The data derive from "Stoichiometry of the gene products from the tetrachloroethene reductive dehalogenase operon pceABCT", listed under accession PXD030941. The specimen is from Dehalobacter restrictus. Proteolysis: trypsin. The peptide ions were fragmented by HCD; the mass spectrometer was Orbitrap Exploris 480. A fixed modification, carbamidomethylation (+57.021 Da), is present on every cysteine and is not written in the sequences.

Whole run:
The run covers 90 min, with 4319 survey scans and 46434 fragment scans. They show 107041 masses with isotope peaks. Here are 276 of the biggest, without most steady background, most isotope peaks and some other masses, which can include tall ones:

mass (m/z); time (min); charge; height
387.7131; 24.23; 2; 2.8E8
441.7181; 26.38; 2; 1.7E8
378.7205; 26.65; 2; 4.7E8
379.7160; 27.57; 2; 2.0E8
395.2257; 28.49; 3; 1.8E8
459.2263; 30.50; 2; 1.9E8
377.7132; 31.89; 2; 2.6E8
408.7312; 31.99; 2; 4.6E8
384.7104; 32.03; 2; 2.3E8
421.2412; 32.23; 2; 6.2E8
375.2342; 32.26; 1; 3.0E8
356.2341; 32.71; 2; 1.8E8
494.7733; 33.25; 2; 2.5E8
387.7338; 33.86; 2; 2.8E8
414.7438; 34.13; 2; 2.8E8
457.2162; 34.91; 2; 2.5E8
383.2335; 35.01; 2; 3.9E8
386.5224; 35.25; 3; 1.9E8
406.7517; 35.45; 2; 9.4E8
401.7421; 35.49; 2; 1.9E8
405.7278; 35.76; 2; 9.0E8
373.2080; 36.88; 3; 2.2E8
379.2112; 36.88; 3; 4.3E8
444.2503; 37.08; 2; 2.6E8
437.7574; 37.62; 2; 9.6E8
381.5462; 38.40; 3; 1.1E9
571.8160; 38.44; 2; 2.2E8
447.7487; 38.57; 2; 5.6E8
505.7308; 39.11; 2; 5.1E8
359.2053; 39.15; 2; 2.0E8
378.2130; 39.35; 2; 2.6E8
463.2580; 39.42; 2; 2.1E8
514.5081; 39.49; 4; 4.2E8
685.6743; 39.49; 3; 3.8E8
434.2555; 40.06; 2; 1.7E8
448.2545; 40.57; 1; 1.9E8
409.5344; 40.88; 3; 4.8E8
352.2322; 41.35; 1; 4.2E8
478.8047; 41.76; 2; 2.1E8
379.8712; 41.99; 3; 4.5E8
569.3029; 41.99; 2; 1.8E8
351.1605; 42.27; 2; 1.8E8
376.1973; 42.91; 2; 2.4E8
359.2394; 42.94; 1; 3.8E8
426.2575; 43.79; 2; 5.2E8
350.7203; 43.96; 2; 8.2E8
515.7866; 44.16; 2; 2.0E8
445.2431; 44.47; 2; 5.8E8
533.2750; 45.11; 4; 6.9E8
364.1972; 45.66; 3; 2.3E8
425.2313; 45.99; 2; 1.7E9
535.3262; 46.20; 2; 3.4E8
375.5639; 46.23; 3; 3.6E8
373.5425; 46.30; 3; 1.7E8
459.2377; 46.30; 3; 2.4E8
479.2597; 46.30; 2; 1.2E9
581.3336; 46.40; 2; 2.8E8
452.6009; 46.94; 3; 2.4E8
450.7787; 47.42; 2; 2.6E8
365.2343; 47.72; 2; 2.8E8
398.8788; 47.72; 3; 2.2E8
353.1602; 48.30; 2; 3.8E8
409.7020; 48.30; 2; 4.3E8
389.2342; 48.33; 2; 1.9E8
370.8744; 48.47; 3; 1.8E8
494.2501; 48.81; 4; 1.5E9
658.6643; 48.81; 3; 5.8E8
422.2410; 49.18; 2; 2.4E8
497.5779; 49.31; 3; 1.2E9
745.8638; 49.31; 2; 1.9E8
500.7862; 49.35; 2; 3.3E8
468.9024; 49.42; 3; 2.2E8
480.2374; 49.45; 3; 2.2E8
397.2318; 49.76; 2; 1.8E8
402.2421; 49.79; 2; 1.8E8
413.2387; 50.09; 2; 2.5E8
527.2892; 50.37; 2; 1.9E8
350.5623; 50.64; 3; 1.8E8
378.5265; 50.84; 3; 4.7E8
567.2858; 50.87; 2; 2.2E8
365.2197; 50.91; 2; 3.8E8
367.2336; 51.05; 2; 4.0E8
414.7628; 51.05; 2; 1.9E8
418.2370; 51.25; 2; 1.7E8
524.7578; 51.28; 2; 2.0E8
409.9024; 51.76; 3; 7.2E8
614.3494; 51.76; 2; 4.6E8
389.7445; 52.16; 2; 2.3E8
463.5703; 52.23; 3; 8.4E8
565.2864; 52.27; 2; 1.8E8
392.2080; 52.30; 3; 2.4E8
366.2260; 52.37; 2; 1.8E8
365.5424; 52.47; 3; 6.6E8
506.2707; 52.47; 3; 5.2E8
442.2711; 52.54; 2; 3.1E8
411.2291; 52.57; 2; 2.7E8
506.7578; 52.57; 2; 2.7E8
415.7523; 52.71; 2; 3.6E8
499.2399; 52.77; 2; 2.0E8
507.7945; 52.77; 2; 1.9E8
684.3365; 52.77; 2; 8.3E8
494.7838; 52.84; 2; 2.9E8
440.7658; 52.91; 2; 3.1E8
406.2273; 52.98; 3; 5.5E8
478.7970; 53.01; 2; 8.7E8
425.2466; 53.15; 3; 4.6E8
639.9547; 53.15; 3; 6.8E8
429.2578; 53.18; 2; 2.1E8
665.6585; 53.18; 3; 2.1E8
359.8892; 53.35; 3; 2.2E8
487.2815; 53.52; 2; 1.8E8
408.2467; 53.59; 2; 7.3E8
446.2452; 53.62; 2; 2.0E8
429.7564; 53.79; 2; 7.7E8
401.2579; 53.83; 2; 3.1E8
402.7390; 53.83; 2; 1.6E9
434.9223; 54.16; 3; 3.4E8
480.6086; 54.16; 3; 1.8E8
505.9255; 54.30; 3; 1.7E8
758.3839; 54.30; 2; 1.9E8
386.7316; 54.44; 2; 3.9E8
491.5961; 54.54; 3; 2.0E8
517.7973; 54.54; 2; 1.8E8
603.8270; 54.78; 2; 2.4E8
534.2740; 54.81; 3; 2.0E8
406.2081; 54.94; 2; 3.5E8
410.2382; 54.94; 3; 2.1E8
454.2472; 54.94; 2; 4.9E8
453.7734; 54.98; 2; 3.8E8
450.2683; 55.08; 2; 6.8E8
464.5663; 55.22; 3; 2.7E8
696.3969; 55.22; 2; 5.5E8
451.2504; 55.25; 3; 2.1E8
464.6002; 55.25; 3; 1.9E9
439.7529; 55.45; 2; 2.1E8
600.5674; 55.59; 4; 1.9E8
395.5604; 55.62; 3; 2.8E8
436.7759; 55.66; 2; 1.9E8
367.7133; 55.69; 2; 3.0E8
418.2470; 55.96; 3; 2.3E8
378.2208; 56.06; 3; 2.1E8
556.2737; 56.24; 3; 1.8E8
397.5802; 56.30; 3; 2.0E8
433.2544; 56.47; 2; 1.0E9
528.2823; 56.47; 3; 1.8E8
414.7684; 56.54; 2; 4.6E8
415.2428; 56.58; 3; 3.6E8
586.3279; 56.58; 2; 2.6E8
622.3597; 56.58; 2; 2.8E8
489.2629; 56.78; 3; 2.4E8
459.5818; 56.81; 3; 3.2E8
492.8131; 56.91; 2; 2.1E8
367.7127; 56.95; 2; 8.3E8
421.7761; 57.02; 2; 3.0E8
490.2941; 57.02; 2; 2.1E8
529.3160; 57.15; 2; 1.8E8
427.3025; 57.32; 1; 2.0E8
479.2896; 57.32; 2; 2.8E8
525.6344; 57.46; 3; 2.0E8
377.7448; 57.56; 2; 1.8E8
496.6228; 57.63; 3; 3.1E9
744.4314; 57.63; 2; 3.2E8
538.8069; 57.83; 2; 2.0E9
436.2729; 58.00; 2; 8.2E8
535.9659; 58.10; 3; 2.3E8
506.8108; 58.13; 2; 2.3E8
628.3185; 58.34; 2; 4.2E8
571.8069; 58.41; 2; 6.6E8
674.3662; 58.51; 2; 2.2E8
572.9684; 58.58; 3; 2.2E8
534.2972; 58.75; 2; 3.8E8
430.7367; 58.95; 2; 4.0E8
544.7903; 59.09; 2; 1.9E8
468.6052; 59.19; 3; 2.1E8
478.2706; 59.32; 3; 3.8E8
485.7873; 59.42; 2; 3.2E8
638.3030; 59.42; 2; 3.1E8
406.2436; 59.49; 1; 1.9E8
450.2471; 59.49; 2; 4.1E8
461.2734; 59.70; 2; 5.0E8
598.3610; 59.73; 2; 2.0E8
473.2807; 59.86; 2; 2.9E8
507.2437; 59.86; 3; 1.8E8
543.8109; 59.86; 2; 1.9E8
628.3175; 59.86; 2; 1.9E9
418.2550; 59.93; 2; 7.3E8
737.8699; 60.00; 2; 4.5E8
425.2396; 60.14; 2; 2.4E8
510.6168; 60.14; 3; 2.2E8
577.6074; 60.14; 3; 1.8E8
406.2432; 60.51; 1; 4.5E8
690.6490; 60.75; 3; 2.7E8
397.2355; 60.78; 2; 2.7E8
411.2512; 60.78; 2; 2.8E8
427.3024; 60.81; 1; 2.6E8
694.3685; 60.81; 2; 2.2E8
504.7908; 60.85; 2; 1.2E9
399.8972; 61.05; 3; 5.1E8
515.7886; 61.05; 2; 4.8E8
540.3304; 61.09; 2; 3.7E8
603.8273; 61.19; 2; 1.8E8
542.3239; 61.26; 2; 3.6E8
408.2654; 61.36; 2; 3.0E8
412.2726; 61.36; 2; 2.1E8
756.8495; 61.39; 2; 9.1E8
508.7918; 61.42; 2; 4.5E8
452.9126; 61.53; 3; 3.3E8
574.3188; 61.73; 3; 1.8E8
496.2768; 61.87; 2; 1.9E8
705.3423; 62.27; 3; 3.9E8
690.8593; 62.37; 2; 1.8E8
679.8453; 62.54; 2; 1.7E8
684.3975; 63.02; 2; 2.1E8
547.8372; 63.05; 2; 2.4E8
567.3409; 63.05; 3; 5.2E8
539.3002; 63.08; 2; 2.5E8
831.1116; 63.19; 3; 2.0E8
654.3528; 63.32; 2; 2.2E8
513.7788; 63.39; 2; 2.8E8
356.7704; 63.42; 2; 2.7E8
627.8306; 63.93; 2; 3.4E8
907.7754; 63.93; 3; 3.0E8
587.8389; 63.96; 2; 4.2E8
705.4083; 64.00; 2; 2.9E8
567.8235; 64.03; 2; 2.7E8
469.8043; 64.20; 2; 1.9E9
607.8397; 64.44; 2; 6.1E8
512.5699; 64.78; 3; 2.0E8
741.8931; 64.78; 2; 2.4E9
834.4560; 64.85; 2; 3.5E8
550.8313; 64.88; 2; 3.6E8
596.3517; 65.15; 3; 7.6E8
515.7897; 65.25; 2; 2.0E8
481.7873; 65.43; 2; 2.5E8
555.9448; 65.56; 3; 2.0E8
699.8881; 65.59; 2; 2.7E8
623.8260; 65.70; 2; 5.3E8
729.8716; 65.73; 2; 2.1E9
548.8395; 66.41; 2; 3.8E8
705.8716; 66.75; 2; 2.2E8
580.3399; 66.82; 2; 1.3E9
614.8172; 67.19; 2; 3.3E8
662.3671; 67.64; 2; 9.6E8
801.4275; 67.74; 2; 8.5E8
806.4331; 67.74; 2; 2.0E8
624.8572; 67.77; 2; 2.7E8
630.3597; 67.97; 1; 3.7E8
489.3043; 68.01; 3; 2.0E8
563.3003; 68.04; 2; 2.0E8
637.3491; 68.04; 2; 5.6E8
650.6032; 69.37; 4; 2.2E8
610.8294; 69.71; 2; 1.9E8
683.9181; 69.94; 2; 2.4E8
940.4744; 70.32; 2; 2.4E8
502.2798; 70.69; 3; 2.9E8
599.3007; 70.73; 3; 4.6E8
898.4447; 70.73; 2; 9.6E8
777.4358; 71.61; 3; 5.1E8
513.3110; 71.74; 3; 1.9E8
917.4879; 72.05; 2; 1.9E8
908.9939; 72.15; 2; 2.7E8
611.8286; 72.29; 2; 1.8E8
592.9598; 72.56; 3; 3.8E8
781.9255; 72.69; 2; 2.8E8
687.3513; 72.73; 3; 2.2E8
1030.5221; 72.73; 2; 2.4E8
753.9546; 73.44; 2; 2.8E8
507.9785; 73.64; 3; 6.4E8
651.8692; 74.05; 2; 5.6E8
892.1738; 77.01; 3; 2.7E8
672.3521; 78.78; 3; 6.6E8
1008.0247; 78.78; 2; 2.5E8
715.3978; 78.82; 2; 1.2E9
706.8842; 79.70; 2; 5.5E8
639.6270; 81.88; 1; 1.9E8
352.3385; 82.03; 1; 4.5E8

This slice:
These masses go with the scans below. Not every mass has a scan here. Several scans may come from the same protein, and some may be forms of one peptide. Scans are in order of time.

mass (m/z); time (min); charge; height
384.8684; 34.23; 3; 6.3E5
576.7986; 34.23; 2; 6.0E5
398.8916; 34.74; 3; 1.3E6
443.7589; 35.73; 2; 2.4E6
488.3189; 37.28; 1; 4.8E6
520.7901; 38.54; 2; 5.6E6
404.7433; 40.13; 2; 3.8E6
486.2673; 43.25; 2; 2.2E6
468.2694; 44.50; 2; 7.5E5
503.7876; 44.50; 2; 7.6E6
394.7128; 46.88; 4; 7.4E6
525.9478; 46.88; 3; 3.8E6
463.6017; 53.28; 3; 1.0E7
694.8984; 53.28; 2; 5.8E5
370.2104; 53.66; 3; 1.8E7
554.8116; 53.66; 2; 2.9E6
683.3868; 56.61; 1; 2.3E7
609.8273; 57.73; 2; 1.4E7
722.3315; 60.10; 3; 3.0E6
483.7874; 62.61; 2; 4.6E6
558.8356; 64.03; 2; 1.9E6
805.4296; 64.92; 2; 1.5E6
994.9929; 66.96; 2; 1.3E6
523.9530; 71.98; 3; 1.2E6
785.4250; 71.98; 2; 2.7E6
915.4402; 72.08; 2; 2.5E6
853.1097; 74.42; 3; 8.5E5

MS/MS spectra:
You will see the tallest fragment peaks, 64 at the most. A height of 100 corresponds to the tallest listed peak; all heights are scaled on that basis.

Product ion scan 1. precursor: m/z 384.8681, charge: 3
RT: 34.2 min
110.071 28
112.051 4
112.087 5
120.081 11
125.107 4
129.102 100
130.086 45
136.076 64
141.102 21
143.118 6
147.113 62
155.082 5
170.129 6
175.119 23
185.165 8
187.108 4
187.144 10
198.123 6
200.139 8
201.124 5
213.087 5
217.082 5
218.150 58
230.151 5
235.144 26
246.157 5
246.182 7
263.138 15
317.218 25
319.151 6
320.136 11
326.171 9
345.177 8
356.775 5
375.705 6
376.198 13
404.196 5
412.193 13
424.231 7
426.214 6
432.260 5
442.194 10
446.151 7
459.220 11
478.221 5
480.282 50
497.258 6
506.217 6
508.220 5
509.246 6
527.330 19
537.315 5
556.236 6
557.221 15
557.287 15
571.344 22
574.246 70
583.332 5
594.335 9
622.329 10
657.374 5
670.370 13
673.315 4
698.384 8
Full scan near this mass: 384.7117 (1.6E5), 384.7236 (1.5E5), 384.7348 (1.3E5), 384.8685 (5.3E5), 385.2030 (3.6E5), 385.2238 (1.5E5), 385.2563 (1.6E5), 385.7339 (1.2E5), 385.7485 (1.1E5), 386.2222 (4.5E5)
Peptide candidates: {"KTDNDVYVAK": 0.99}
Source protein: Polymer-forming cytoskeletal protein (GQ588_09180, A0A857DJ11)
Ions assigned:
y_1 147.11
y_2 218.15
y_3 317.22
y_4 480.28
b_2 230.15
b_3 345.18
b_4 459.22
b_5 574.25
b_6 673.32
y_1-H2O 129.10
y_1-NH3 130.09
y_2-H2O 200.14
y_2-NH3 201.12
b_4-NH3 442.19
b_5-H2O 556.24
b_5-NH3 557.22
int. TD 217.08
int. VY-CO 235.14
int. VY 263.14
int. TDND 446.15
immonium Y 136.08

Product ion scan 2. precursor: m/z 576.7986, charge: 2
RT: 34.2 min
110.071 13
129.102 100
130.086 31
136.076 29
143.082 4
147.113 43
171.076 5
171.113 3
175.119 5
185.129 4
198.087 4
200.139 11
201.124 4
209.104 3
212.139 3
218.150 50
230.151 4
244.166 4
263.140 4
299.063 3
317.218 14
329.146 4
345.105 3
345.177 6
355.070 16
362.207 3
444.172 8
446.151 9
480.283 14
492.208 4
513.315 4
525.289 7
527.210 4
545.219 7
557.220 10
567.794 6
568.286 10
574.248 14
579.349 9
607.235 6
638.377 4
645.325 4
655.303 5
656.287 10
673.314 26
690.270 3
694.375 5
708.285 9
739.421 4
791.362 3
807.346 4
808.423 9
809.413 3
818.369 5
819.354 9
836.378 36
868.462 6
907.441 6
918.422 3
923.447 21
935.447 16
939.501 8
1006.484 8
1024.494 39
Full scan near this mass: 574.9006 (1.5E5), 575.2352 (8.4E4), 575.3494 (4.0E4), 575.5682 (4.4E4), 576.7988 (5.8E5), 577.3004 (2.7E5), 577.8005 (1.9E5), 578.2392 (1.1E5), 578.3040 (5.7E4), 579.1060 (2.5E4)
Same neutral mass as scan 1, in a different charge state and at about the same time. Recurring here: scan 1's b_2, b_3, b_5, b_6, y_1, y_2, y_3 and y_4.
Peptide candidates: {"KTDNDVYVAK": 0.99}
Source protein: Polymer-forming cytoskeletal protein (GQ588_09180, A0A857DJ11)
Ions assigned:
y_1 147.11
y_2 218.15
y_3 317.22
y_4 480.28
y_5 579.35
y_6 694.38
y_7 808.42
y_8 923.45
y_9 1024.49
b_2 230.15
b_3 345.18
b_5 574.25
b_6 673.31
b_7 836.38
b_8 935.45
b_9 1006.48
y_1-H2O 129.10
y_1-NH3 130.09
y_2-H2O 200.14
y_2-NH3 201.12
b_2-H2O 212.14
b_5-NH3 557.22
b_6-H2O 655.30
b_6-NH3 656.29
b_7-H2O 818.37
b_7-NH3 819.35
b_8-NH3 918.42
a_6 645.33
p-H2O++ 567.79
p-NH3++ 568.29
int. VA 171.11
int. VY 263.14
int. NDV 329.15
int. DND 345.11
int. VYV 362.21
int. DNDV 444.17
int. TDND 446.15
int. NDVY 492.21
immonium Y 136.08

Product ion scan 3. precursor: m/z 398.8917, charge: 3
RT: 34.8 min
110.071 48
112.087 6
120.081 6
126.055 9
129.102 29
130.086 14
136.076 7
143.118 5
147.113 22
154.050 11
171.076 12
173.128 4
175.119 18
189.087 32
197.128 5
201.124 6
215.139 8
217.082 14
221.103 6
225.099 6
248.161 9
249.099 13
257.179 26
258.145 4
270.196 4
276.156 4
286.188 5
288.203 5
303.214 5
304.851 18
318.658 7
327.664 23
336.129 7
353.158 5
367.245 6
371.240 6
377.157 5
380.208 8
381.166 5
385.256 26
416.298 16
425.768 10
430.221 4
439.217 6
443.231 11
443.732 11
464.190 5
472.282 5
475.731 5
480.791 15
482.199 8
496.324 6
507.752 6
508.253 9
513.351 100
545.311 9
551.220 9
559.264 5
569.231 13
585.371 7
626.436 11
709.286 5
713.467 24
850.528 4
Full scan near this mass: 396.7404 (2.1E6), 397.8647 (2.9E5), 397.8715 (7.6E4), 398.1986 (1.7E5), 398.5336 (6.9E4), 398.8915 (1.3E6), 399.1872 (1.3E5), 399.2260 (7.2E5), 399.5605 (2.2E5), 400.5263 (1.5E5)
Peptide candidates: {"SEQHSLPIRK": 0.99}
Source protein: Aminotransferase class I/II-fold pyridoxal phosphate-dependent enzyme (GQ588_01810, A0A857DE10)
Ions assigned:
y_1 147.11
y_2 303.21
y_3 416.30
y_4 513.35
y_4++ 257.18
y_5 626.44
y_6 713.47
y_7 850.53
y_7++ 425.77
b_2 217.08
b_4 482.20
b_5 569.23
y_1-H2O 129.10
y_1-NH3 130.09
y_2-NH3 286.19
y_4-NH3 496.32
y_8-H2O++ 480.79
y_9-H2O++ 545.31
b_4-H2O 464.19
b_5-H2O 551.22
a_2 189.09
int. SL-CO 173.13
int. SL 201.12
int. HS 225.10
int. QHS 353.16
int. PIR 367.25
immonium H 110.07
immonium R-NH3 112.09

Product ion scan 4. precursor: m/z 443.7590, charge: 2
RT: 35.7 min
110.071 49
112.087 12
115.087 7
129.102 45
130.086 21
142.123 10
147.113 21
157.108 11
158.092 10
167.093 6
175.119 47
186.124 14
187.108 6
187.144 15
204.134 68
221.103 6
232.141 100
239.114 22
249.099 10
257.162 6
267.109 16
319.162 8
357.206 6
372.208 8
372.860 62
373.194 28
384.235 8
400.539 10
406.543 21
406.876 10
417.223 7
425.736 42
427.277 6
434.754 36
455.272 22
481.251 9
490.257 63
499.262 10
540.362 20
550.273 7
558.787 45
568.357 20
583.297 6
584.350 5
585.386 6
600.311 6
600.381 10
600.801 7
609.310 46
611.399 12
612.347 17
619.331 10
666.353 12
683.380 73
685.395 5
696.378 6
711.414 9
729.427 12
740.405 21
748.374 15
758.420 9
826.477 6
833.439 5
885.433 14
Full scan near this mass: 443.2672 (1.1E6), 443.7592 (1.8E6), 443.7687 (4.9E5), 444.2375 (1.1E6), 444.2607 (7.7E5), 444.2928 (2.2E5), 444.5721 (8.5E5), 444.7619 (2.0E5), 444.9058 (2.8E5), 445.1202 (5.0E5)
Peptide candidates: {"RNLALDGK": 0.99}
Source protein: Aminotransferase class I/II-fold pyridoxal phosphate-dependent enzyme (GQ588_01810, A0A857DE10)
Ions assigned:
y_1 147.11
y_2 204.13
y_3 319.16
b_3 384.24
b_4 455.27
b_5 568.36
b_6 683.38
b_7 740.41
y_1-H2O 129.10
y_1-NH3 130.09
y_2-H2O 186.12
y_2-NH3 187.11
b_6-NH3 666.35
a_4 427.28
a_5 540.36
p-H2O++ 434.75
immonium R-NH3 112.09

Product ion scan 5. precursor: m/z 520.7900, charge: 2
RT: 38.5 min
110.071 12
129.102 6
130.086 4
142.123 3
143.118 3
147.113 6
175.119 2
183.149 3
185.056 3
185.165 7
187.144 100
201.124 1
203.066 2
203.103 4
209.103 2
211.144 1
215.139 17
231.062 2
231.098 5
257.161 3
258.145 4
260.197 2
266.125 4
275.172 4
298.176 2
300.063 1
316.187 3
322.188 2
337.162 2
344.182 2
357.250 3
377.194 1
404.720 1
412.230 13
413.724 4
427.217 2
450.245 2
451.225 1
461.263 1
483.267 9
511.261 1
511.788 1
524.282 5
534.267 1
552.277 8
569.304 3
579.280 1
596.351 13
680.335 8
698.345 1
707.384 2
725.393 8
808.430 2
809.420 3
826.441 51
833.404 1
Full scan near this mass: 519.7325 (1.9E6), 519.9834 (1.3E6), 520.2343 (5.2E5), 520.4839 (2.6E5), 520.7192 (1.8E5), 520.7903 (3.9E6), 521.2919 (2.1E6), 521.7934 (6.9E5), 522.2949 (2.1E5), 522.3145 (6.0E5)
Peptide candidates: {"TITELAHQK": 0.99}
Source protein: Aminotransferase class I/II-fold pyridoxal phosphate-dependent enzyme (GQ588_01810, A0A857DE10)
Ions assigned:
y_1 147.11
y_2 275.17
y_3 412.23
y_4 483.27
y_5 596.35
y_6 725.39
y_7 826.44
y_7++ 413.72
b_2 215.14
b_3 316.19
y_1-H2O 129.10
y_1-NH3 130.09
y_2-H2O 257.16
y_2-NH3 258.15
y_6-H2O 707.38
y_7-H2O 808.43
y_7-NH3 809.42
y_7-H2O++ 404.72
y_8-H2O++ 461.26
b_3-H2O 298.18
b_4-H2O 427.22
a_2 187.14
p-H2O++ 511.79
int. TE-CO 203.10
int. AH 209.10
int. TE 231.10
int. HQ 266.13
int. LAH 322.19
int. AHQ 337.16
int. ITE 344.18
int. LAHQ 450.25
immonium H 110.07

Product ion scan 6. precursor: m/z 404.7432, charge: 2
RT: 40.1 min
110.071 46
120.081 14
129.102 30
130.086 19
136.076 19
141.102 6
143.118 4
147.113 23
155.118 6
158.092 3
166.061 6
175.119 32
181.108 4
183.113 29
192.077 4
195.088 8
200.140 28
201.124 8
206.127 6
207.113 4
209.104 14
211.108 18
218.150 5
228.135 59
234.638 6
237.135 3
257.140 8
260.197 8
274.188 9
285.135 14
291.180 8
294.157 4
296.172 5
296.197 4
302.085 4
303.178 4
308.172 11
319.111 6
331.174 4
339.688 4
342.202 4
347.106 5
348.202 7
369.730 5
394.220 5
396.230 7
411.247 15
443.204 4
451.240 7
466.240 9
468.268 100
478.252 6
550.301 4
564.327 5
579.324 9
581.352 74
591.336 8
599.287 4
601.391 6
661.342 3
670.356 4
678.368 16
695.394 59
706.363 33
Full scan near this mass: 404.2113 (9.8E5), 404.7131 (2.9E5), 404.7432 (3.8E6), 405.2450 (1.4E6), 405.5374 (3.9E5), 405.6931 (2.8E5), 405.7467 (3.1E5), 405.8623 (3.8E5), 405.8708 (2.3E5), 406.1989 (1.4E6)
Peptide candidates: {"LNIGHVR": 0.95}
Source protein: Aminotransferase class I/II-fold pyridoxal phosphate-dependent enzyme (GQ588_01810, A0A857DE10)
Ions assigned:
y_1 175.12
y_2 274.19
y_3 411.25
y_4 468.27
y_4++ 234.64
y_5 581.35
y_5++ 291.18
y_6 695.39
y_6++ 348.20
b_2 228.14
y_1-NH3 158.09
y_3-NH3 394.22
y_4-NH3 451.24
y_5-NH3 564.33
y_6-NH3 678.37
y_6-NH3++ 339.69
b_2-NH3 211.11
a_2 200.14
p-NH3++ 396.23
int. GH 195.09
int. HV 237.14
int. GHV 294.16
int. IGH 308.17
immonium H 110.07

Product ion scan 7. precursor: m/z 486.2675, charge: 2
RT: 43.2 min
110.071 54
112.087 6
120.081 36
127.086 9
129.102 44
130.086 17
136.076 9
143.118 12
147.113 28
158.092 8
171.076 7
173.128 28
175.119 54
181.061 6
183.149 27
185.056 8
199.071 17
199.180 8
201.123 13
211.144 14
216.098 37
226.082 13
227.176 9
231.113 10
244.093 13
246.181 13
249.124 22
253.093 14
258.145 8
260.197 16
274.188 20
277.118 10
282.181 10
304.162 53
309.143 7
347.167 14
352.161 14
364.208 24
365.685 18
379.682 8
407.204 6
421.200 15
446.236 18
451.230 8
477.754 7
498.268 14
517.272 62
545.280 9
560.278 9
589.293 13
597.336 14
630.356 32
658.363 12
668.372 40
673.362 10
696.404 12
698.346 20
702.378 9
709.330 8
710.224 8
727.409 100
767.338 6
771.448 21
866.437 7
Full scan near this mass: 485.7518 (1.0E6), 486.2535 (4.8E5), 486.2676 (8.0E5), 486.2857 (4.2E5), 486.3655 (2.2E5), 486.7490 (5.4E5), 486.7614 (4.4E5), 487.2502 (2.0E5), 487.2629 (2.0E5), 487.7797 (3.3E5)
Peptide candidates: {"GLQIEQGAR": 0.50, "other": 0.50}
Source protein: Polymer-forming cytoskeletal protein (GQ588_09180, A0A857DJ11), if the peptide is right
Ions assigned:
y_1 175.12
y_5 560.28
y_6 673.36
y_1-NH3 158.09
a_2 143.12
p-NH3++ 477.75
immonium R-NH3 112.09

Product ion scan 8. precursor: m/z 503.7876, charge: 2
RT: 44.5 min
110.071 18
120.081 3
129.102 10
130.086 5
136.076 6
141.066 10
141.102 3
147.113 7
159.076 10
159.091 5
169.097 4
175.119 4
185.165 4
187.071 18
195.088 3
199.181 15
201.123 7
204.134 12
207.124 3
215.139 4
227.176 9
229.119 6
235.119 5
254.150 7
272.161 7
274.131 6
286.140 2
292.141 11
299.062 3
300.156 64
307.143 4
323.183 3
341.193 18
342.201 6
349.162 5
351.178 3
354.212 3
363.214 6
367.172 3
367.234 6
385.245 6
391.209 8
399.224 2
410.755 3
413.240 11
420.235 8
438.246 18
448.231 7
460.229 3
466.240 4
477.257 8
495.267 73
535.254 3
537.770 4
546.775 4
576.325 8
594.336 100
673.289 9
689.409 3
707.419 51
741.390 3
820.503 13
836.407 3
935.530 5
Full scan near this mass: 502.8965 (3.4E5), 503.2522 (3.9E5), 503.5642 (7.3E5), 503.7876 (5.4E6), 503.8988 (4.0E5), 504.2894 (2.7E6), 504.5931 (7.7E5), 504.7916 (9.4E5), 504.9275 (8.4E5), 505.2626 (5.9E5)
Peptide candidates: {"ADLLVGPHGK": 0.99}
Source protein: Polymer-forming cytoskeletal protein (GQ588_09180, A0A857DJ11)
Ions assigned:
y_1 147.11
y_2 204.13
y_3 341.19
y_4 438.25
y_5 495.27
y_6 594.34
y_7 707.42
y_7++ 354.21
y_8 820.50
y_8++ 410.76
y_9 935.53
b_2 187.07
b_3 300.16
b_4 413.24
y_1-H2O 129.10
y_1-NH3 130.09
y_3-H2O 323.18
y_4-H2O 420.24
a_2 159.08
a_3 272.16
a_4 385.25
int. HG 195.09
int. LL-CO 199.18
int. DL-CO 201.12
int. PH-CO 207.12
int. LL 227.18
int. DL 229.12
int. PH 235.12
int. VGP 254.15
int. GPH 292.14
int. DLL 342.20
int. GPHG 349.16
int. LVGP 367.23
int. VGPH 391.21
immonium H 110.07

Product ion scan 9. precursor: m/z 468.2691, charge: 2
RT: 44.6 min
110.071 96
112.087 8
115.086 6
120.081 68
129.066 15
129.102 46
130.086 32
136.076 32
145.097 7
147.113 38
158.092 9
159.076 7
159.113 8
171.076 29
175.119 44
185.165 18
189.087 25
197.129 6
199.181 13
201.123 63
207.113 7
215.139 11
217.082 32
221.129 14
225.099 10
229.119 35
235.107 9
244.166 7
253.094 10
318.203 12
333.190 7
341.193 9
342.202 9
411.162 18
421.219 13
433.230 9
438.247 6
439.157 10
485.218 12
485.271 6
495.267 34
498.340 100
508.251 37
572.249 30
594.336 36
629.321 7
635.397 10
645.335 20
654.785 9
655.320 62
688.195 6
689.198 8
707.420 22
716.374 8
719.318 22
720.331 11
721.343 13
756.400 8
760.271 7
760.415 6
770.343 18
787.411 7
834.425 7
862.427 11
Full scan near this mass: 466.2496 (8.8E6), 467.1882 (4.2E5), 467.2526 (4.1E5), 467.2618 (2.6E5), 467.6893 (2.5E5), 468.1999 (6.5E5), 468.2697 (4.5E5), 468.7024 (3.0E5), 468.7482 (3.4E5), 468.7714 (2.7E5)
Compared with scan 8, this peptide measures about 71.04 Da lighter. The two peak together, so the shorter may have broken off the longer in the ion source. Recurring here: that scan's y_1, y_3, y_4, y_5, y_6 and y_7. Shifted by that mass: that scan's b_3 to 229.12 (b_2 here), b_4 to 342.20 (b_3 here).
Peptide candidates: {"DLLVGPHGK": 0.99}
Source protein: Polymer-forming cytoskeletal protein (GQ588_09180, A0A857DJ11)
Ions assigned:
y_1 147.11
y_3 341.19
y_4 438.25
y_5 495.27
y_6 594.34
y_7 707.42
b_2 229.12
b_3 342.20
y_1-H2O 129.10
y_1-NH3 130.09
y_4-NH3 421.22
a_2 201.12
immonium H 110.07

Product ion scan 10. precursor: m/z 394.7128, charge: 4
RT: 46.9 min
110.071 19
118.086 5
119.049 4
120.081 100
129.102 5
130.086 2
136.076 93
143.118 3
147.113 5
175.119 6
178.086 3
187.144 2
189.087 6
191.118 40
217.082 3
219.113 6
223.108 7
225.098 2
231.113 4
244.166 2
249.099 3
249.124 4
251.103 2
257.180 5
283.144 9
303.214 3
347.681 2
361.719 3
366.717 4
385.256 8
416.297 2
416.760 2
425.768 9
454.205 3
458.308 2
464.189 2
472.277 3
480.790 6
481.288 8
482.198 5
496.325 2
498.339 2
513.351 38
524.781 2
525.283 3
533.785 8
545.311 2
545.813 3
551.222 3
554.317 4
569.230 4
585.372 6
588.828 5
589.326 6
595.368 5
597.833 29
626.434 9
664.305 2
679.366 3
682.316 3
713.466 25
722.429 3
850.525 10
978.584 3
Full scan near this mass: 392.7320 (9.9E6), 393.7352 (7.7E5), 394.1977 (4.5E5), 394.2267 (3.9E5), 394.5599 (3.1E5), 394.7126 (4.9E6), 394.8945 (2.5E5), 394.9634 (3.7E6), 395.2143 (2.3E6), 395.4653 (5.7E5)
Against scan 3, the neutral mass is about 381.17 Da heavier. Shared peaks include scan 3's y_2, y_3, y_4, y_4++, y_5, y_6, y_7 and y_7++.
Peptide candidates: {"AFYSEQHSLPIRK": 0.99}
Source protein: Aminotransferase class I/II-fold pyridoxal phosphate-dependent enzyme (GQ588_01810, A0A857DE10)
Ions assigned:
y_1 147.11
y_2 303.21
y_3 416.30
y_4 513.35
y_4++ 257.18
y_5 626.43
y_6 713.47
y_7 850.53
y_7++ 425.77
y_8 978.58
y_9++ 554.32
y_10++ 597.83
y_11++ 679.37
b_2 219.11
y_1-H2O 129.10
y_1-NH3 130.09
y_4-NH3 496.33
y_7-H2O++ 416.76
y_8-H2O++ 480.79
y_9-H2O++ 545.31
y_10-H2O++ 588.83
y_10-NH3++ 589.33
a_2 191.12
int. SE-CO 189.09
int. SE 217.08
int. YS-CO 223.11
int. HS 225.10
int. YS 251.10
int. SEQH 482.20
immonium H 110.07
immonium F 120.08
immonium Y 136.08
y_9-H2O++ 13C 545.81

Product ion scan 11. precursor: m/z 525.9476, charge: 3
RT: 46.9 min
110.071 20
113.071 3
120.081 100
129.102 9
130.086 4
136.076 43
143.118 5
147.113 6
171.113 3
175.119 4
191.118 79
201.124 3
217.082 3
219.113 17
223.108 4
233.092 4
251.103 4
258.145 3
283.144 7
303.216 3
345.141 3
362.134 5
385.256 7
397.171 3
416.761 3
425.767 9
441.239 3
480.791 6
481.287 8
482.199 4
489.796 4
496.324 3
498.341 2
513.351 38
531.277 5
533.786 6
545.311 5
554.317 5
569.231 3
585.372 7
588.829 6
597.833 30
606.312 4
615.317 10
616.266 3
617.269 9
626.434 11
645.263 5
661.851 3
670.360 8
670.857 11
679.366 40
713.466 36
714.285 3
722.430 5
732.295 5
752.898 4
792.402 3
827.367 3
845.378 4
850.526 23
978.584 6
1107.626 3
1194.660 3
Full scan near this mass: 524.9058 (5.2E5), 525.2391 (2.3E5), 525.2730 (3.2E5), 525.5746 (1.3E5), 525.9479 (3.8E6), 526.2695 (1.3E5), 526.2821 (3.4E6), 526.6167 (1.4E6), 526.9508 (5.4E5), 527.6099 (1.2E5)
Same neutral mass as scan 10, in a different charge state and at about the same time. Shared peaks include that scan's y_5, y_6, y_7, y_7++, y_8, y_9++, y_10++ and y_11++.
Peptide candidates: {"AFYSEQHSLPIRK": 0.99}
Source protein: Aminotransferase class I/II-fold pyridoxal phosphate-dependent enzyme (GQ588_01810, A0A857DE10)
Ions assigned:
y_1 147.11
y_2 303.22
y_4 513.35
y_5 626.43
y_6 713.47
y_7 850.53
y_7++ 425.77
y_8 978.58
y_8++ 489.80
y_9 1107.63
y_9++ 554.32
y_10 1194.66
y_10++ 597.83
y_11++ 679.37
y_12++ 752.90
b_2 219.11
y_1-H2O 129.10
y_1-NH3 130.09
y_4-NH3 496.32
y_7-H2O++ 416.76
y_8-H2O++ 480.79
y_8-NH3++ 481.29
y_9-H2O++ 545.31
y_10-H2O++ 588.83
y_11-H2O++ 670.36
y_11-NH3++ 670.86
a_2 191.12
int. SL 201.12
int. SE 217.08
int. YS-CO 223.11
int. YS-H2O 233.09
int. YS 251.10
int. SEQ 345.14
int. SEQH 482.20
immonium H 110.07
immonium F 120.08
immonium Y 136.08

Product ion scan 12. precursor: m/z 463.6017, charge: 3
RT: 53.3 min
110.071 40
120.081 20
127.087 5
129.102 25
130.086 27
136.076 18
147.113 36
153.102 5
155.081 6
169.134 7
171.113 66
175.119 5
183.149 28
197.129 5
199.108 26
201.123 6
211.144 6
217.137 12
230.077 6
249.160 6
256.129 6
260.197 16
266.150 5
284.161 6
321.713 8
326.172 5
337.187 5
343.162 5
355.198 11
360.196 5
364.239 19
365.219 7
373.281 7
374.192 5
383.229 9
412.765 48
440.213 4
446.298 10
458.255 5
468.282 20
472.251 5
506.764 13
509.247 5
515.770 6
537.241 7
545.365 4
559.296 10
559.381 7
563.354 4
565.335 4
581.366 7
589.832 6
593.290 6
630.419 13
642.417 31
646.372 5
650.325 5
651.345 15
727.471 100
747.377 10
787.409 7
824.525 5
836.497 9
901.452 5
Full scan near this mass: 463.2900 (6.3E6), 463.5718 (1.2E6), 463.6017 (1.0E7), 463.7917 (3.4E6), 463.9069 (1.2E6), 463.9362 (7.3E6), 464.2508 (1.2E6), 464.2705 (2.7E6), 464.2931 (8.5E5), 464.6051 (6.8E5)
Peptide candidates: {"PLDNLGHPVSVIK": 0.99}
Source protein: Aminotransferase class I/II-fold pyridoxal phosphate-dependent enzyme (GQ588_01810, A0A857DE10)
Ions assigned:
y_1 147.11
y_2 260.20
y_4 446.30
y_5 545.37
y_6 642.42
y_6++ 321.71
y_8 836.50
y_11++ 589.83
y_12++ 646.37
b_2 211.14
b_3 326.17
b_4 440.21
b_7 747.38
b_7++ 374.19
b_9++ 472.25
b_10++ 515.77
y_1-H2O 129.10
y_1-NH3 130.09
b_6-NH3 593.29
b_10-H2O++ 506.76
a_2 183.15
int. PVS-H2O 266.15
int. PVS 284.16
int. LDN 343.16
int. PVSV 383.23
immonium H 110.07

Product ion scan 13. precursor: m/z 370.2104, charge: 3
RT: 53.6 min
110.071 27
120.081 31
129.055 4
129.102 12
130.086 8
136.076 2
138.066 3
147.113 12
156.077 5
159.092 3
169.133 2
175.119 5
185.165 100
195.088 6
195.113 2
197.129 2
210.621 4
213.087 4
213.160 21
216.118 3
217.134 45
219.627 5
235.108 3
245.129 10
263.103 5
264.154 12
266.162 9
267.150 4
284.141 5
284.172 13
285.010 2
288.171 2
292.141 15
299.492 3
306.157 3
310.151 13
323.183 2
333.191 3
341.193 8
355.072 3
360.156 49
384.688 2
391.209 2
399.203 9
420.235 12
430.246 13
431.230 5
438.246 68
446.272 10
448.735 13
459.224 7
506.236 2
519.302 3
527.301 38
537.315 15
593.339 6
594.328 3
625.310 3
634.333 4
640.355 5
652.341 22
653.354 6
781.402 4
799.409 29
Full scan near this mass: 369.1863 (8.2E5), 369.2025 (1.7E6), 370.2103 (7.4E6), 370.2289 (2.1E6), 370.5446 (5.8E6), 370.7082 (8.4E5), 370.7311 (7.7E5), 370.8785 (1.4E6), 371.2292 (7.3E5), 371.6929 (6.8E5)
Peptide candidates: {"IVPFDVPGHK": 0.99}
Source protein: Aminotransferase class I/II-fold pyridoxal phosphate-dependent enzyme (GQ588_01810, A0A857DE10)
Ions assigned:
y_1 147.11
y_2 284.17
y_3 341.19
y_4 438.25
y_4++ 219.63
y_5 537.32
y_6 652.34
y_7 799.41
y_8++ 448.74
y_8+++ 299.49
b_2 213.16
y_1-H2O 129.10
y_1-NH3 130.09
y_2-H2O 266.16
y_3-H2O 323.18
y_4-H2O 420.24
y_6-H2O 634.33
y_7-H2O 781.40
a_2 185.17
int. VP-CO 169.13
int. GH 195.09
int. VP 197.13
int. PF-CO 217.13
int. FD-CO 235.11
int. PF 245.13
int. FD 263.10
int. PGH 292.14
int. PFD 360.16
int. VPGH 391.21
int. VPFD 459.22
immonium H 110.07
immonium F 120.08

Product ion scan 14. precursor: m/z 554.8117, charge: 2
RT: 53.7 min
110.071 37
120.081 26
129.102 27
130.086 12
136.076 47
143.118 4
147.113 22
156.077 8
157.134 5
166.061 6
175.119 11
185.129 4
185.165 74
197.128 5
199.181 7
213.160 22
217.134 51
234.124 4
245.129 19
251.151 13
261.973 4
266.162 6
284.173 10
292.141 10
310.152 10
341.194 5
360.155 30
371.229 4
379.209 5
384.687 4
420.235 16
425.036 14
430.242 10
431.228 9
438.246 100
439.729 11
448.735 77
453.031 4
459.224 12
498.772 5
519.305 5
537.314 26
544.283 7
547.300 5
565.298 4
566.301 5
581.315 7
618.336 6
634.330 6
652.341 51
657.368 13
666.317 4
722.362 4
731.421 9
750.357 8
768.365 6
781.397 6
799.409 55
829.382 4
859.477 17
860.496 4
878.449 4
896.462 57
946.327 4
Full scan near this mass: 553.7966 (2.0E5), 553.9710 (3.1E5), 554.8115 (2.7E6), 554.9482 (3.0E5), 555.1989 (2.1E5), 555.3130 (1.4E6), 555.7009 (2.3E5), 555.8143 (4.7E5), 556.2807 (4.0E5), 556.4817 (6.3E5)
The same neutral mass as scan 13, in a different charge state and at about the same time. Recurring here: scan 13's y_1, y_2, y_3, y_4, y_5, y_6, y_7 and y_8++.
Peptide candidates: {"IVPFDVPGHK": 0.99}
Source protein: Aminotransferase class I/II-fold pyridoxal phosphate-dependent enzyme (GQ588_01810, A0A857DE10)
Ions assigned:
y_1 147.11
y_2 284.17
y_3 341.19
y_4 438.25
y_5 537.31
y_6 652.34
y_7 799.41
y_8 896.46
y_8++ 448.74
b_2 213.16
y_1-H2O 129.10
y_1-NH3 130.09
y_2-H2O 266.16
y_4-H2O 420.24
y_6-H2O 634.33
y_7-H2O 781.40
y_8-H2O 878.45
y_8-H2O++ 439.73
a_2 185.17
int. VP 197.13
int. PF-CO 217.13
int. PF 245.13
int. PGH 292.14
int. PFD 360.16
int. VPFD 459.22
immonium H 110.07
immonium F 120.08

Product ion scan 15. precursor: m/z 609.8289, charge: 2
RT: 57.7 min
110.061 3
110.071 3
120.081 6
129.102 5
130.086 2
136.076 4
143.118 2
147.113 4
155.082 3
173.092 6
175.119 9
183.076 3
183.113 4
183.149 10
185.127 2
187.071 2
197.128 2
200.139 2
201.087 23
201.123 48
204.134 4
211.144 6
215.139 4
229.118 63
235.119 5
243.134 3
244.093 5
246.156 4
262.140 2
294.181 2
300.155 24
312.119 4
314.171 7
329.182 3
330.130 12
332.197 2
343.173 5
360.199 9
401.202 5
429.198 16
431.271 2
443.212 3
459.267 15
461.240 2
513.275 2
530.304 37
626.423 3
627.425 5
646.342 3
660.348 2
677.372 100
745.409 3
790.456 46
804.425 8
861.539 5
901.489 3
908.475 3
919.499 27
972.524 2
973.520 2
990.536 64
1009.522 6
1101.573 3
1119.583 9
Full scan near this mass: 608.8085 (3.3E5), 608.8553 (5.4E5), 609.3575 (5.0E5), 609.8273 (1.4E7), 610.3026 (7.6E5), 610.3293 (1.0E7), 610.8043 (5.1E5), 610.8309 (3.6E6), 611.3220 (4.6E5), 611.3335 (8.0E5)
Peptide candidates: {"VEAEIFAVNAR": 0.99}
Source protein: Polymer-forming cytoskeletal protein (GQ588_09180, A0A857DJ11)
Ions assigned:
y_1 175.12
y_2 246.16
y_3 360.20
y_4 459.27
y_5 530.30
y_6 677.37
y_7 790.46
y_8 919.50
y_9 990.54
y_10 1119.58
b_2 229.12
b_3 300.16
b_4 429.20
y_3-NH3 343.17
y_5-NH3 513.28
y_6-NH3 660.35
y_8-H2O 901.49
y_9-H2O 972.52
y_10-H2O 1101.57
a_2 201.12
a_4 401.20
int. EA-CO 173.09
int. EA-H2O 183.08
int. EA 201.09
int. EI-CO 215.14
int. EI 243.13
int. EAE-H2O 312.12
int. AEI 314.17
int. EAE 330.13
int. IFA 332.20
int. EAEI 443.21
int. AEIF 461.24
immonium F 120.08
y_9-H2O 13C 973.52

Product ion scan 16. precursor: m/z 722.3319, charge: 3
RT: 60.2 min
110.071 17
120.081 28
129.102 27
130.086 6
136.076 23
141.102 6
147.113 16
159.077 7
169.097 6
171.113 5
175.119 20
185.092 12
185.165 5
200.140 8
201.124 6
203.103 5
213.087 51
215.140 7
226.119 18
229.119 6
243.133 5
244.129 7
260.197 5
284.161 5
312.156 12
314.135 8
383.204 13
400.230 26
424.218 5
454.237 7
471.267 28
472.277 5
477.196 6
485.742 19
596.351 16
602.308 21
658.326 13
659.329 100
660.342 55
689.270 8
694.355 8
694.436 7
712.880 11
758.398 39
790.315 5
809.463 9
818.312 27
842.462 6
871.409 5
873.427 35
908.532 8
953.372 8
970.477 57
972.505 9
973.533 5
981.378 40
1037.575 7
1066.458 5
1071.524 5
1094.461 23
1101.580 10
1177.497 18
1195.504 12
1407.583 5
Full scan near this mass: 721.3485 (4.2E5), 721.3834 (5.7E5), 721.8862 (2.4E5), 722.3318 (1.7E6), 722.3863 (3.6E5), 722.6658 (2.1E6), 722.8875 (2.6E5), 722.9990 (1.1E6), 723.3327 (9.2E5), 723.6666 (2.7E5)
Peptide candidates: {"TGMFDHEYITPDVGMAPQR": 0.99}
Source protein: Aminotransferase class I/II-fold pyridoxal phosphate-dependent enzyme (GQ588_01810, A0A857DE10)
Ions assigned:
y_1 175.12
y_3 400.23
y_4 471.27
y_5 602.31
y_6 659.33
y_7 758.40
y_8 873.43
y_9 970.48
y_9++ 485.74
y_10 1071.52
b_2 159.08
b_6 689.27
b_7 818.31
b_8 981.38
b_9 1094.46
b_10 1195.50
b_12 1407.58
y_3-NH3 383.20
y_4-NH3 454.24
b_10-H2O 1177.50
a_7 790.32
int. AP-CO 141.10
int. AP 169.10
int. PD-CO 185.09
int. PD 213.09
int. IT 215.14
int. PQ 226.12
int. PDV 312.16
int. TPD 314.14
immonium H 110.07
immonium F 120.08
immonium Y 136.08

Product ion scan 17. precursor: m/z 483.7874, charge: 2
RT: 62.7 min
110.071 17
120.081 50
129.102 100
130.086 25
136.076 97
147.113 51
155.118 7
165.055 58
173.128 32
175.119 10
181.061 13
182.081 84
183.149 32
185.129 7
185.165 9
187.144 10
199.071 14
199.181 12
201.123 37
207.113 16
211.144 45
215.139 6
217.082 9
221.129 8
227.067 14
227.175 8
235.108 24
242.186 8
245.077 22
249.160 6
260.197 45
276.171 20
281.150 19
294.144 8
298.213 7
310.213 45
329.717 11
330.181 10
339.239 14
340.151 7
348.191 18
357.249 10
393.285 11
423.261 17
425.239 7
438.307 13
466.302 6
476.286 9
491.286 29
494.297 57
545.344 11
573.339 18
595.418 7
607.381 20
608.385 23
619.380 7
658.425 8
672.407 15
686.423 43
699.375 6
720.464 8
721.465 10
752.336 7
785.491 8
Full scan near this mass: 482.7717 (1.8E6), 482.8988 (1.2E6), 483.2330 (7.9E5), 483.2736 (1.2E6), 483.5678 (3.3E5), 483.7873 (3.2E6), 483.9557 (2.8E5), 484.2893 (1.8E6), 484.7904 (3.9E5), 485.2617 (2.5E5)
Peptide candidates: {"LSFKPIVY": 0.99}
Source protein: Polymer-forming cytoskeletal protein (GQ588_09180, A0A857DJ11)
Ions assigned:
y_1 182.08
y_2 281.15
y_4 491.29
y_5 619.38
b_2 201.12
b_3 348.19
b_4 476.29
b_5 573.34
b_6 686.42
b_7 785.49
b_3-H2O 330.18
a_2 173.13
a_5 545.34
a_6 658.43
int. PIV 310.21
int. KPI 339.24
int. KPIV 438.31
immonium F 120.08
immonium Y 136.08

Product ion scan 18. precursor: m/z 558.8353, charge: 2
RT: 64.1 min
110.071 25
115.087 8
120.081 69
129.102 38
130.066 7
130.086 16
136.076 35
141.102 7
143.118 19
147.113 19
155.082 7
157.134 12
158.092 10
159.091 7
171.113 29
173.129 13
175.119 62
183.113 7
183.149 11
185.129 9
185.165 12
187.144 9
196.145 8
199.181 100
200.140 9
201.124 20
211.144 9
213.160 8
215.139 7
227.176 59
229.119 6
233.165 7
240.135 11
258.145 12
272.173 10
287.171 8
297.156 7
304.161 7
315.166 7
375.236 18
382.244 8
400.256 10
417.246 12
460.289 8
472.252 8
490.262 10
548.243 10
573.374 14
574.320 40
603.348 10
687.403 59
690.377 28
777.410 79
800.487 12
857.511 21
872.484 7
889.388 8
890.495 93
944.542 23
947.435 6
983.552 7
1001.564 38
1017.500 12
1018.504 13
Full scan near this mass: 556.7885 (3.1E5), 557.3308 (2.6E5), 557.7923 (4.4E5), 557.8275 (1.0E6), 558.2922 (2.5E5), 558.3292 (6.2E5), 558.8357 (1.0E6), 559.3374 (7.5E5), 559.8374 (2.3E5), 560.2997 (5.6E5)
Peptide candidates: {"LLLSSLDISR": 0.99}
Source protein: Aminotransferase class I/II-fold pyridoxal phosphate-dependent enzyme (GQ588_01810, A0A857DE10)
Ions assigned:
y_1 175.12
y_3 375.24
y_4 490.26
y_5 603.35
y_6 690.38
y_7 777.41
y_8 890.50
b_2 227.18
y_1-NH3 158.09
y_4-H2O 472.25
y_8-H2O 872.48
a_2 199.18

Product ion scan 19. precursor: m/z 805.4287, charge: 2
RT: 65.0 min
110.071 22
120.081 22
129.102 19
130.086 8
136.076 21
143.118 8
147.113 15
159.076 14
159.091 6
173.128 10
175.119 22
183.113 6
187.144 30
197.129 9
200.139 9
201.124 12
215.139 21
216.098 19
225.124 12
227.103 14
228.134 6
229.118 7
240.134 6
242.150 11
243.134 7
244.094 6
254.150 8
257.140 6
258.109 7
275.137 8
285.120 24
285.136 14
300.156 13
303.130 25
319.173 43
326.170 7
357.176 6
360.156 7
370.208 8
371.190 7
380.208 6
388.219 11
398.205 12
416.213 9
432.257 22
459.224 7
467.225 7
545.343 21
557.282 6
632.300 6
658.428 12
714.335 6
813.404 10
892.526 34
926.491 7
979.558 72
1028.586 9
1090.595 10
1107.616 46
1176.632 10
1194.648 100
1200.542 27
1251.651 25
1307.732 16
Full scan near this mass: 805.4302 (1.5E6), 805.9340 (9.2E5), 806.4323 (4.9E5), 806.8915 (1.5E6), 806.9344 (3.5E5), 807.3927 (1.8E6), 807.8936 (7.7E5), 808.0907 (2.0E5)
Peptide candidates: {"TGGSLSQSSFLLIGSR": 0.99}
Source protein: Aminotransferase class I/II-fold pyridoxal phosphate-dependent enzyme (GQ588_01810, A0A857DE10)
Ions assigned:
y_1 175.12
y_3 319.17
y_4 432.26
y_5 545.34
y_6 658.43
y_8 892.53
y_9 979.56
y_10 1107.62
y_11 1194.65
y_12 1307.73
b_2 159.08
b_3 216.10
b_4 303.13
b_5 416.21
y_10-NH3 1090.60
y_11-H2O 1176.63
b_4-H2O 285.12
b_5-H2O 398.21
a_4 275.14
a_5 388.22
int. SL-CO 173.13
int. SL-H2O 183.11
int. SL 201.12
immonium F 120.08

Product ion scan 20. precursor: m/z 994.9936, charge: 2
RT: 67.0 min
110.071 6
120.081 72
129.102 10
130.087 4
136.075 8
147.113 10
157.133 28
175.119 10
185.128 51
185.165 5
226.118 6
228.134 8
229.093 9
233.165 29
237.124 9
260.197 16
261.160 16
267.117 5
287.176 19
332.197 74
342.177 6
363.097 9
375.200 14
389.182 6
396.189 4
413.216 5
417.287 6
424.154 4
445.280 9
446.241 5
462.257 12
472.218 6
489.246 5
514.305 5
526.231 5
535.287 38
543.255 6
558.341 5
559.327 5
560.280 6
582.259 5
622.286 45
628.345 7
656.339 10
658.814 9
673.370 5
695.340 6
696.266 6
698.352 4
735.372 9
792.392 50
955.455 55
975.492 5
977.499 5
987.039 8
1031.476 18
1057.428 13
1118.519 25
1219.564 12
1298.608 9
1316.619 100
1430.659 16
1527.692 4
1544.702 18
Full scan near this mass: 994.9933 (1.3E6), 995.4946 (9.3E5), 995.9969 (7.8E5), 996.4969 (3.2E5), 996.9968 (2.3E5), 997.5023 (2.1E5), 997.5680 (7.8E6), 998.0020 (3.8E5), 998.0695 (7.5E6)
Peptide candidates: {"AIFINNPTYYGICSDLK": 0.99}
Source protein: Aminotransferase class I/II-fold pyridoxal phosphate-dependent enzyme (GQ588_01810, A0A857DE10)
Ions assigned:
y_1 147.11
y_2 260.20
y_4 462.26
y_5 622.29
y_6 735.37
y_7 792.39
y_8 955.46
y_9 1118.52
y_10 1219.56
y_11 1316.62
y_11++ 658.81
y_12 1430.66
y_13 1544.70
b_2 185.13
b_3 332.20
b_4 445.28
b_5 559.33
b_6 673.37
y_1-H2O 129.10
y_1-NH3 130.09
y_11-H2O 1298.61
y_13-NH3 1527.69
b_6-NH3 656.34
a_2 157.13
a_4 417.29
int. IN 228.13
int. NN 229.09
int. IF-CO 233.17
int. IF 261.16
int. INN 342.18
int. CSD 363.10
int. FIN 375.20
int. FINN 489.25
int. PTYYG 582.26
int. PTYYGI 695.34
immonium F 120.08
immonium Y 136.08

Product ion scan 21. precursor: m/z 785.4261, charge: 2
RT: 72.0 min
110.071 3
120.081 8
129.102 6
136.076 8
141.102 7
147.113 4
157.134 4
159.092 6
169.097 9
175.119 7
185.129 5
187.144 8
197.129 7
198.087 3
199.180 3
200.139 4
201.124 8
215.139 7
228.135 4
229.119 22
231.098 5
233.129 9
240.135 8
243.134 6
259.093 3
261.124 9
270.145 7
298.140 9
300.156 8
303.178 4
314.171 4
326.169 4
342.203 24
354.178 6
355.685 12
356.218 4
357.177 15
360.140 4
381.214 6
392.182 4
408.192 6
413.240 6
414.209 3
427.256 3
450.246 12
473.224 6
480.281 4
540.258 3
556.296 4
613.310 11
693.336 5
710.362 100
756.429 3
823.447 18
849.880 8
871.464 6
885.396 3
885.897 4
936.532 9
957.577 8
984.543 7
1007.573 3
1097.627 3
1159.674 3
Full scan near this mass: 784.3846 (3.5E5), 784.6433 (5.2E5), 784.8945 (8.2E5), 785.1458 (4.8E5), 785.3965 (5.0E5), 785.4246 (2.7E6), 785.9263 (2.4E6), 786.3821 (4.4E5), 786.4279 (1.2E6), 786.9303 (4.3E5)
Peptide candidates: {"ITEEIIDYIVYAK": 0.99}
Source protein: Aminotransferase class I/II-fold pyridoxal phosphate-dependent enzyme (GQ588_01810, A0A857DE10)
Ions assigned:
y_1 147.11
y_3 381.21
y_4 480.28
y_6 756.43
y_7 871.46
y_8 984.54
y_9 1097.63
b_2 215.14
b_4 473.22
y_1-H2O 129.10
y_2-H2O 200.14
y_2-NH3 201.12
b_2-H2O 197.13
b_3-H2O 326.17
a_2 187.14
immonium Y 136.08

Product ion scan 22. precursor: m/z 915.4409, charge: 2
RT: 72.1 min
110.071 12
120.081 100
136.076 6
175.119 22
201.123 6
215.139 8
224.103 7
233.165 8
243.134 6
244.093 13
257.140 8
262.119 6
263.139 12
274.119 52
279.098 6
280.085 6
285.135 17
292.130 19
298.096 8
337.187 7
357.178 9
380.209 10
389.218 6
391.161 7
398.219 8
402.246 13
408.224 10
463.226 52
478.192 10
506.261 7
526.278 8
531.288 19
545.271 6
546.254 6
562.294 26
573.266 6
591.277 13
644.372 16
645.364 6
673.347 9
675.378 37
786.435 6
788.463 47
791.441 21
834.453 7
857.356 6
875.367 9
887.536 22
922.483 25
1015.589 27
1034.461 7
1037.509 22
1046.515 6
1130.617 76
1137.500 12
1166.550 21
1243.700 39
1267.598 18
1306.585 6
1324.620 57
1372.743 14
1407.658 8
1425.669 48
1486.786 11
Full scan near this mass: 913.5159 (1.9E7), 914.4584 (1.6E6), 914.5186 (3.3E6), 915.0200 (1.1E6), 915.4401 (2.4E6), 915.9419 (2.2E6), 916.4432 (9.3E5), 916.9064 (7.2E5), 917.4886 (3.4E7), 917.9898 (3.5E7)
Peptide candidates: {"GSFLTGTEDMFIENIR": 0.99}
Source protein: Aminotransferase class I/II-fold pyridoxal phosphate-dependent enzyme (GQ588_01810, A0A857DE10)
Ions assigned:
y_1 175.12
y_3 402.25
y_4 531.29
y_5 644.37
y_6 791.44
y_7 922.48
y_8 1037.51
y_9 1166.55
y_10 1267.60
y_11 1324.62
y_12 1425.67
b_3 292.13
b_5 506.26
y_12-H2O 1407.66
b_3-H2O 274.12
b_6-H2O 545.27
int. LT 215.14
int. IE 243.13
int. EN 244.09
int. IEN 357.18
immonium F 120.08

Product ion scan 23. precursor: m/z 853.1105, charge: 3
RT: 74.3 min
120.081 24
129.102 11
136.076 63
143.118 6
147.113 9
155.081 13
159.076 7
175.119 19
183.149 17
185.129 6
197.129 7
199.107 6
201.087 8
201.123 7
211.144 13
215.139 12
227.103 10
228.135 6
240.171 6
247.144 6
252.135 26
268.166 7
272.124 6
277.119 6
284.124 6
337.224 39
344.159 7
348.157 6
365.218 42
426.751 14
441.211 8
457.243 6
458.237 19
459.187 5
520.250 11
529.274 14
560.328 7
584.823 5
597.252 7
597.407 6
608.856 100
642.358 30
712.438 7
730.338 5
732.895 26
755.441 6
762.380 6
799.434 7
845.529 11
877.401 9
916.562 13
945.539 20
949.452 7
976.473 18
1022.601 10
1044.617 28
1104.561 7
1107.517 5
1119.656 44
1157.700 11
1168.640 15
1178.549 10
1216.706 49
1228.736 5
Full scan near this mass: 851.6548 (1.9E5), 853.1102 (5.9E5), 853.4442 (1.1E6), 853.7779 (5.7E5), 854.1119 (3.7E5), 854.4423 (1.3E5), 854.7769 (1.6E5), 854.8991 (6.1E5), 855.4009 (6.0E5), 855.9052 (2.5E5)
Peptide candidates: {"SAGQISGEFVMAYPPGIPILAPGER": 0.99}
Source protein: Aminotransferase class I/II-fold pyridoxal phosphate-dependent enzyme (GQ588_01810, A0A857DE10)
Ions assigned:
y_1 175.12
y_4 458.24
y_5 529.27
y_6 642.36
y_7 755.44
y_8++ 426.75
y_10 1022.60
y_11 1119.66
y_11++ 560.33
y_12 1216.71
y_12++ 608.86
b_2 159.08
b_4 344.16
b_5 457.24
b_8 730.34
b_9 877.40
b_10 976.47
b_11 1107.52
b_12 1178.55
y_4-NH3 441.21
int. PG 155.08
int. IP-CO 183.15
int. LA 185.13
int. IS 201.12
int. IP 211.14
int. FV 247.14
int. PPG 252.14
int. PGI 268.17
int. EF 277.12
int. PGE 284.12
int. PPGI 365.22
immonium F 120.08
immonium Y 136.08

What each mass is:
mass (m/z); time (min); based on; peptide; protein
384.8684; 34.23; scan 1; KTDNDVYVAK; Polymer-forming cytoskeletal protein (A0A857DJ11)
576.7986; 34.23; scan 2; KTDNDVYVAK; Polymer-forming cytoskeletal protein (A0A857DJ11)
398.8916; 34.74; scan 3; SEQHSLPIRK; Aminotransferase class I/II-fold pyridoxal phosphate-dependent enzyme (A0A857DE10)
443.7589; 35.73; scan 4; RNLALDGK; Aminotransferase class I/II-fold pyridoxal phosphate-dependent enzyme (A0A857DE10)
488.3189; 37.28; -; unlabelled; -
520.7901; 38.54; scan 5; TITELAHQK; Aminotransferase class I/II-fold pyridoxal phosphate-dependent enzyme (A0A857DE10)
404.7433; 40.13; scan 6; LNIGHVR; Aminotransferase class I/II-fold pyridoxal phosphate-dependent enzyme (A0A857DE10)
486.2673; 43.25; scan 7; GLQIEQGAR (uncertain); Polymer-forming cytoskeletal protein (A0A857DJ11), if the peptide is right
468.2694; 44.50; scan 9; DLLVGPHGK; Polymer-forming cytoskeletal protein (A0A857DJ11)
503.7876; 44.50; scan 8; ADLLVGPHGK; Polymer-forming cytoskeletal protein (A0A857DJ11)
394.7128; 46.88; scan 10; AFYSEQHSLPIRK; Aminotransferase class I/II-fold pyridoxal phosphate-dependent enzyme (A0A857DE10)
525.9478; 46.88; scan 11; AFYSEQHSLPIRK; Aminotransferase class I/II-fold pyridoxal phosphate-dependent enzyme (A0A857DE10)
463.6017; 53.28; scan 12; PLDNLGHPVSVIK; Aminotransferase class I/II-fold pyridoxal phosphate-dependent enzyme (A0A857DE10)
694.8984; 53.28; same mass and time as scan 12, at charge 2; PLDNLGHPVSVIK; Aminotransferase class I/II-fold pyridoxal phosphate-dependent enzyme (A0A857DE10)
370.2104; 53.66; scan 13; IVPFDVPGHK; Aminotransferase class I/II-fold pyridoxal phosphate-dependent enzyme (A0A857DE10)
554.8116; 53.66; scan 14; IVPFDVPGHK; Aminotransferase class I/II-fold pyridoxal phosphate-dependent enzyme (A0A857DE10)
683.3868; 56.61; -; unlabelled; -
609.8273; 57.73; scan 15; VEAEIFAVNAR; Polymer-forming cytoskeletal protein (A0A857DJ11)
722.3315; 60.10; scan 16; TGMFDHEYITPDVGMAPQR; Aminotransferase class I/II-fold pyridoxal phosphate-dependent enzyme (A0A857DE10)
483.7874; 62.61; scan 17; LSFKPIVY; Polymer-forming cytoskeletal protein (A0A857DJ11)
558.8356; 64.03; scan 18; LLLSSLDISR; Aminotransferase class I/II-fold pyridoxal phosphate-dependent enzyme (A0A857DE10)
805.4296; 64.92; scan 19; TGGSLSQSSFLLIGSR; Aminotransferase class I/II-fold pyridoxal phosphate-dependent enzyme (A0A857DE10)
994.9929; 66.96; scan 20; AIFINNPTYYGICSDLK; Aminotransferase class I/II-fold pyridoxal phosphate-dependent enzyme (A0A857DE10)
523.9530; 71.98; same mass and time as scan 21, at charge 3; ITEEIIDYIVYAK; Aminotransferase class I/II-fold pyridoxal phosphate-dependent enzyme (A0A857DE10)
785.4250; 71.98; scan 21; ITEEIIDYIVYAK; Aminotransferase class I/II-fold pyridoxal phosphate-dependent enzyme (A0A857DE10)
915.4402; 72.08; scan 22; GSFLTGTEDMFIENIR; Aminotransferase class I/II-fold pyridoxal phosphate-dependent enzyme (A0A857DE10)
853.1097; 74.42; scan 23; SAGQISGEFVMAYPPGIPILAPGER; Aminotransferase class I/II-fold pyridoxal phosphate-dependent enzyme (A0A857DE10)

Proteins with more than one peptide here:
- Scans 1, 2, 8, 9, 15 and 17: 5 peptides of Polymer-forming cytoskeletal protein (GQ588_09180, A0A857DJ11). These scans cover residues 9-18, 46-66 and 150-157 of its 161 residues. Scan 7 may belong here too.
- Scans 3, 4, 5, 6, 10, 11, 12, 13, 14, 16, 18, 19, 20, 21, 22 and 23: 14 peptides of Aminotransferase class I/II-fold pyridoxal phosphate-dependent enzyme (GQ588_01810, A0A857DE10). These scans cover residues 23-32, 58-70, 165-190, 229-251, 265-282, 392-461 and 464-479 of its 483 residues.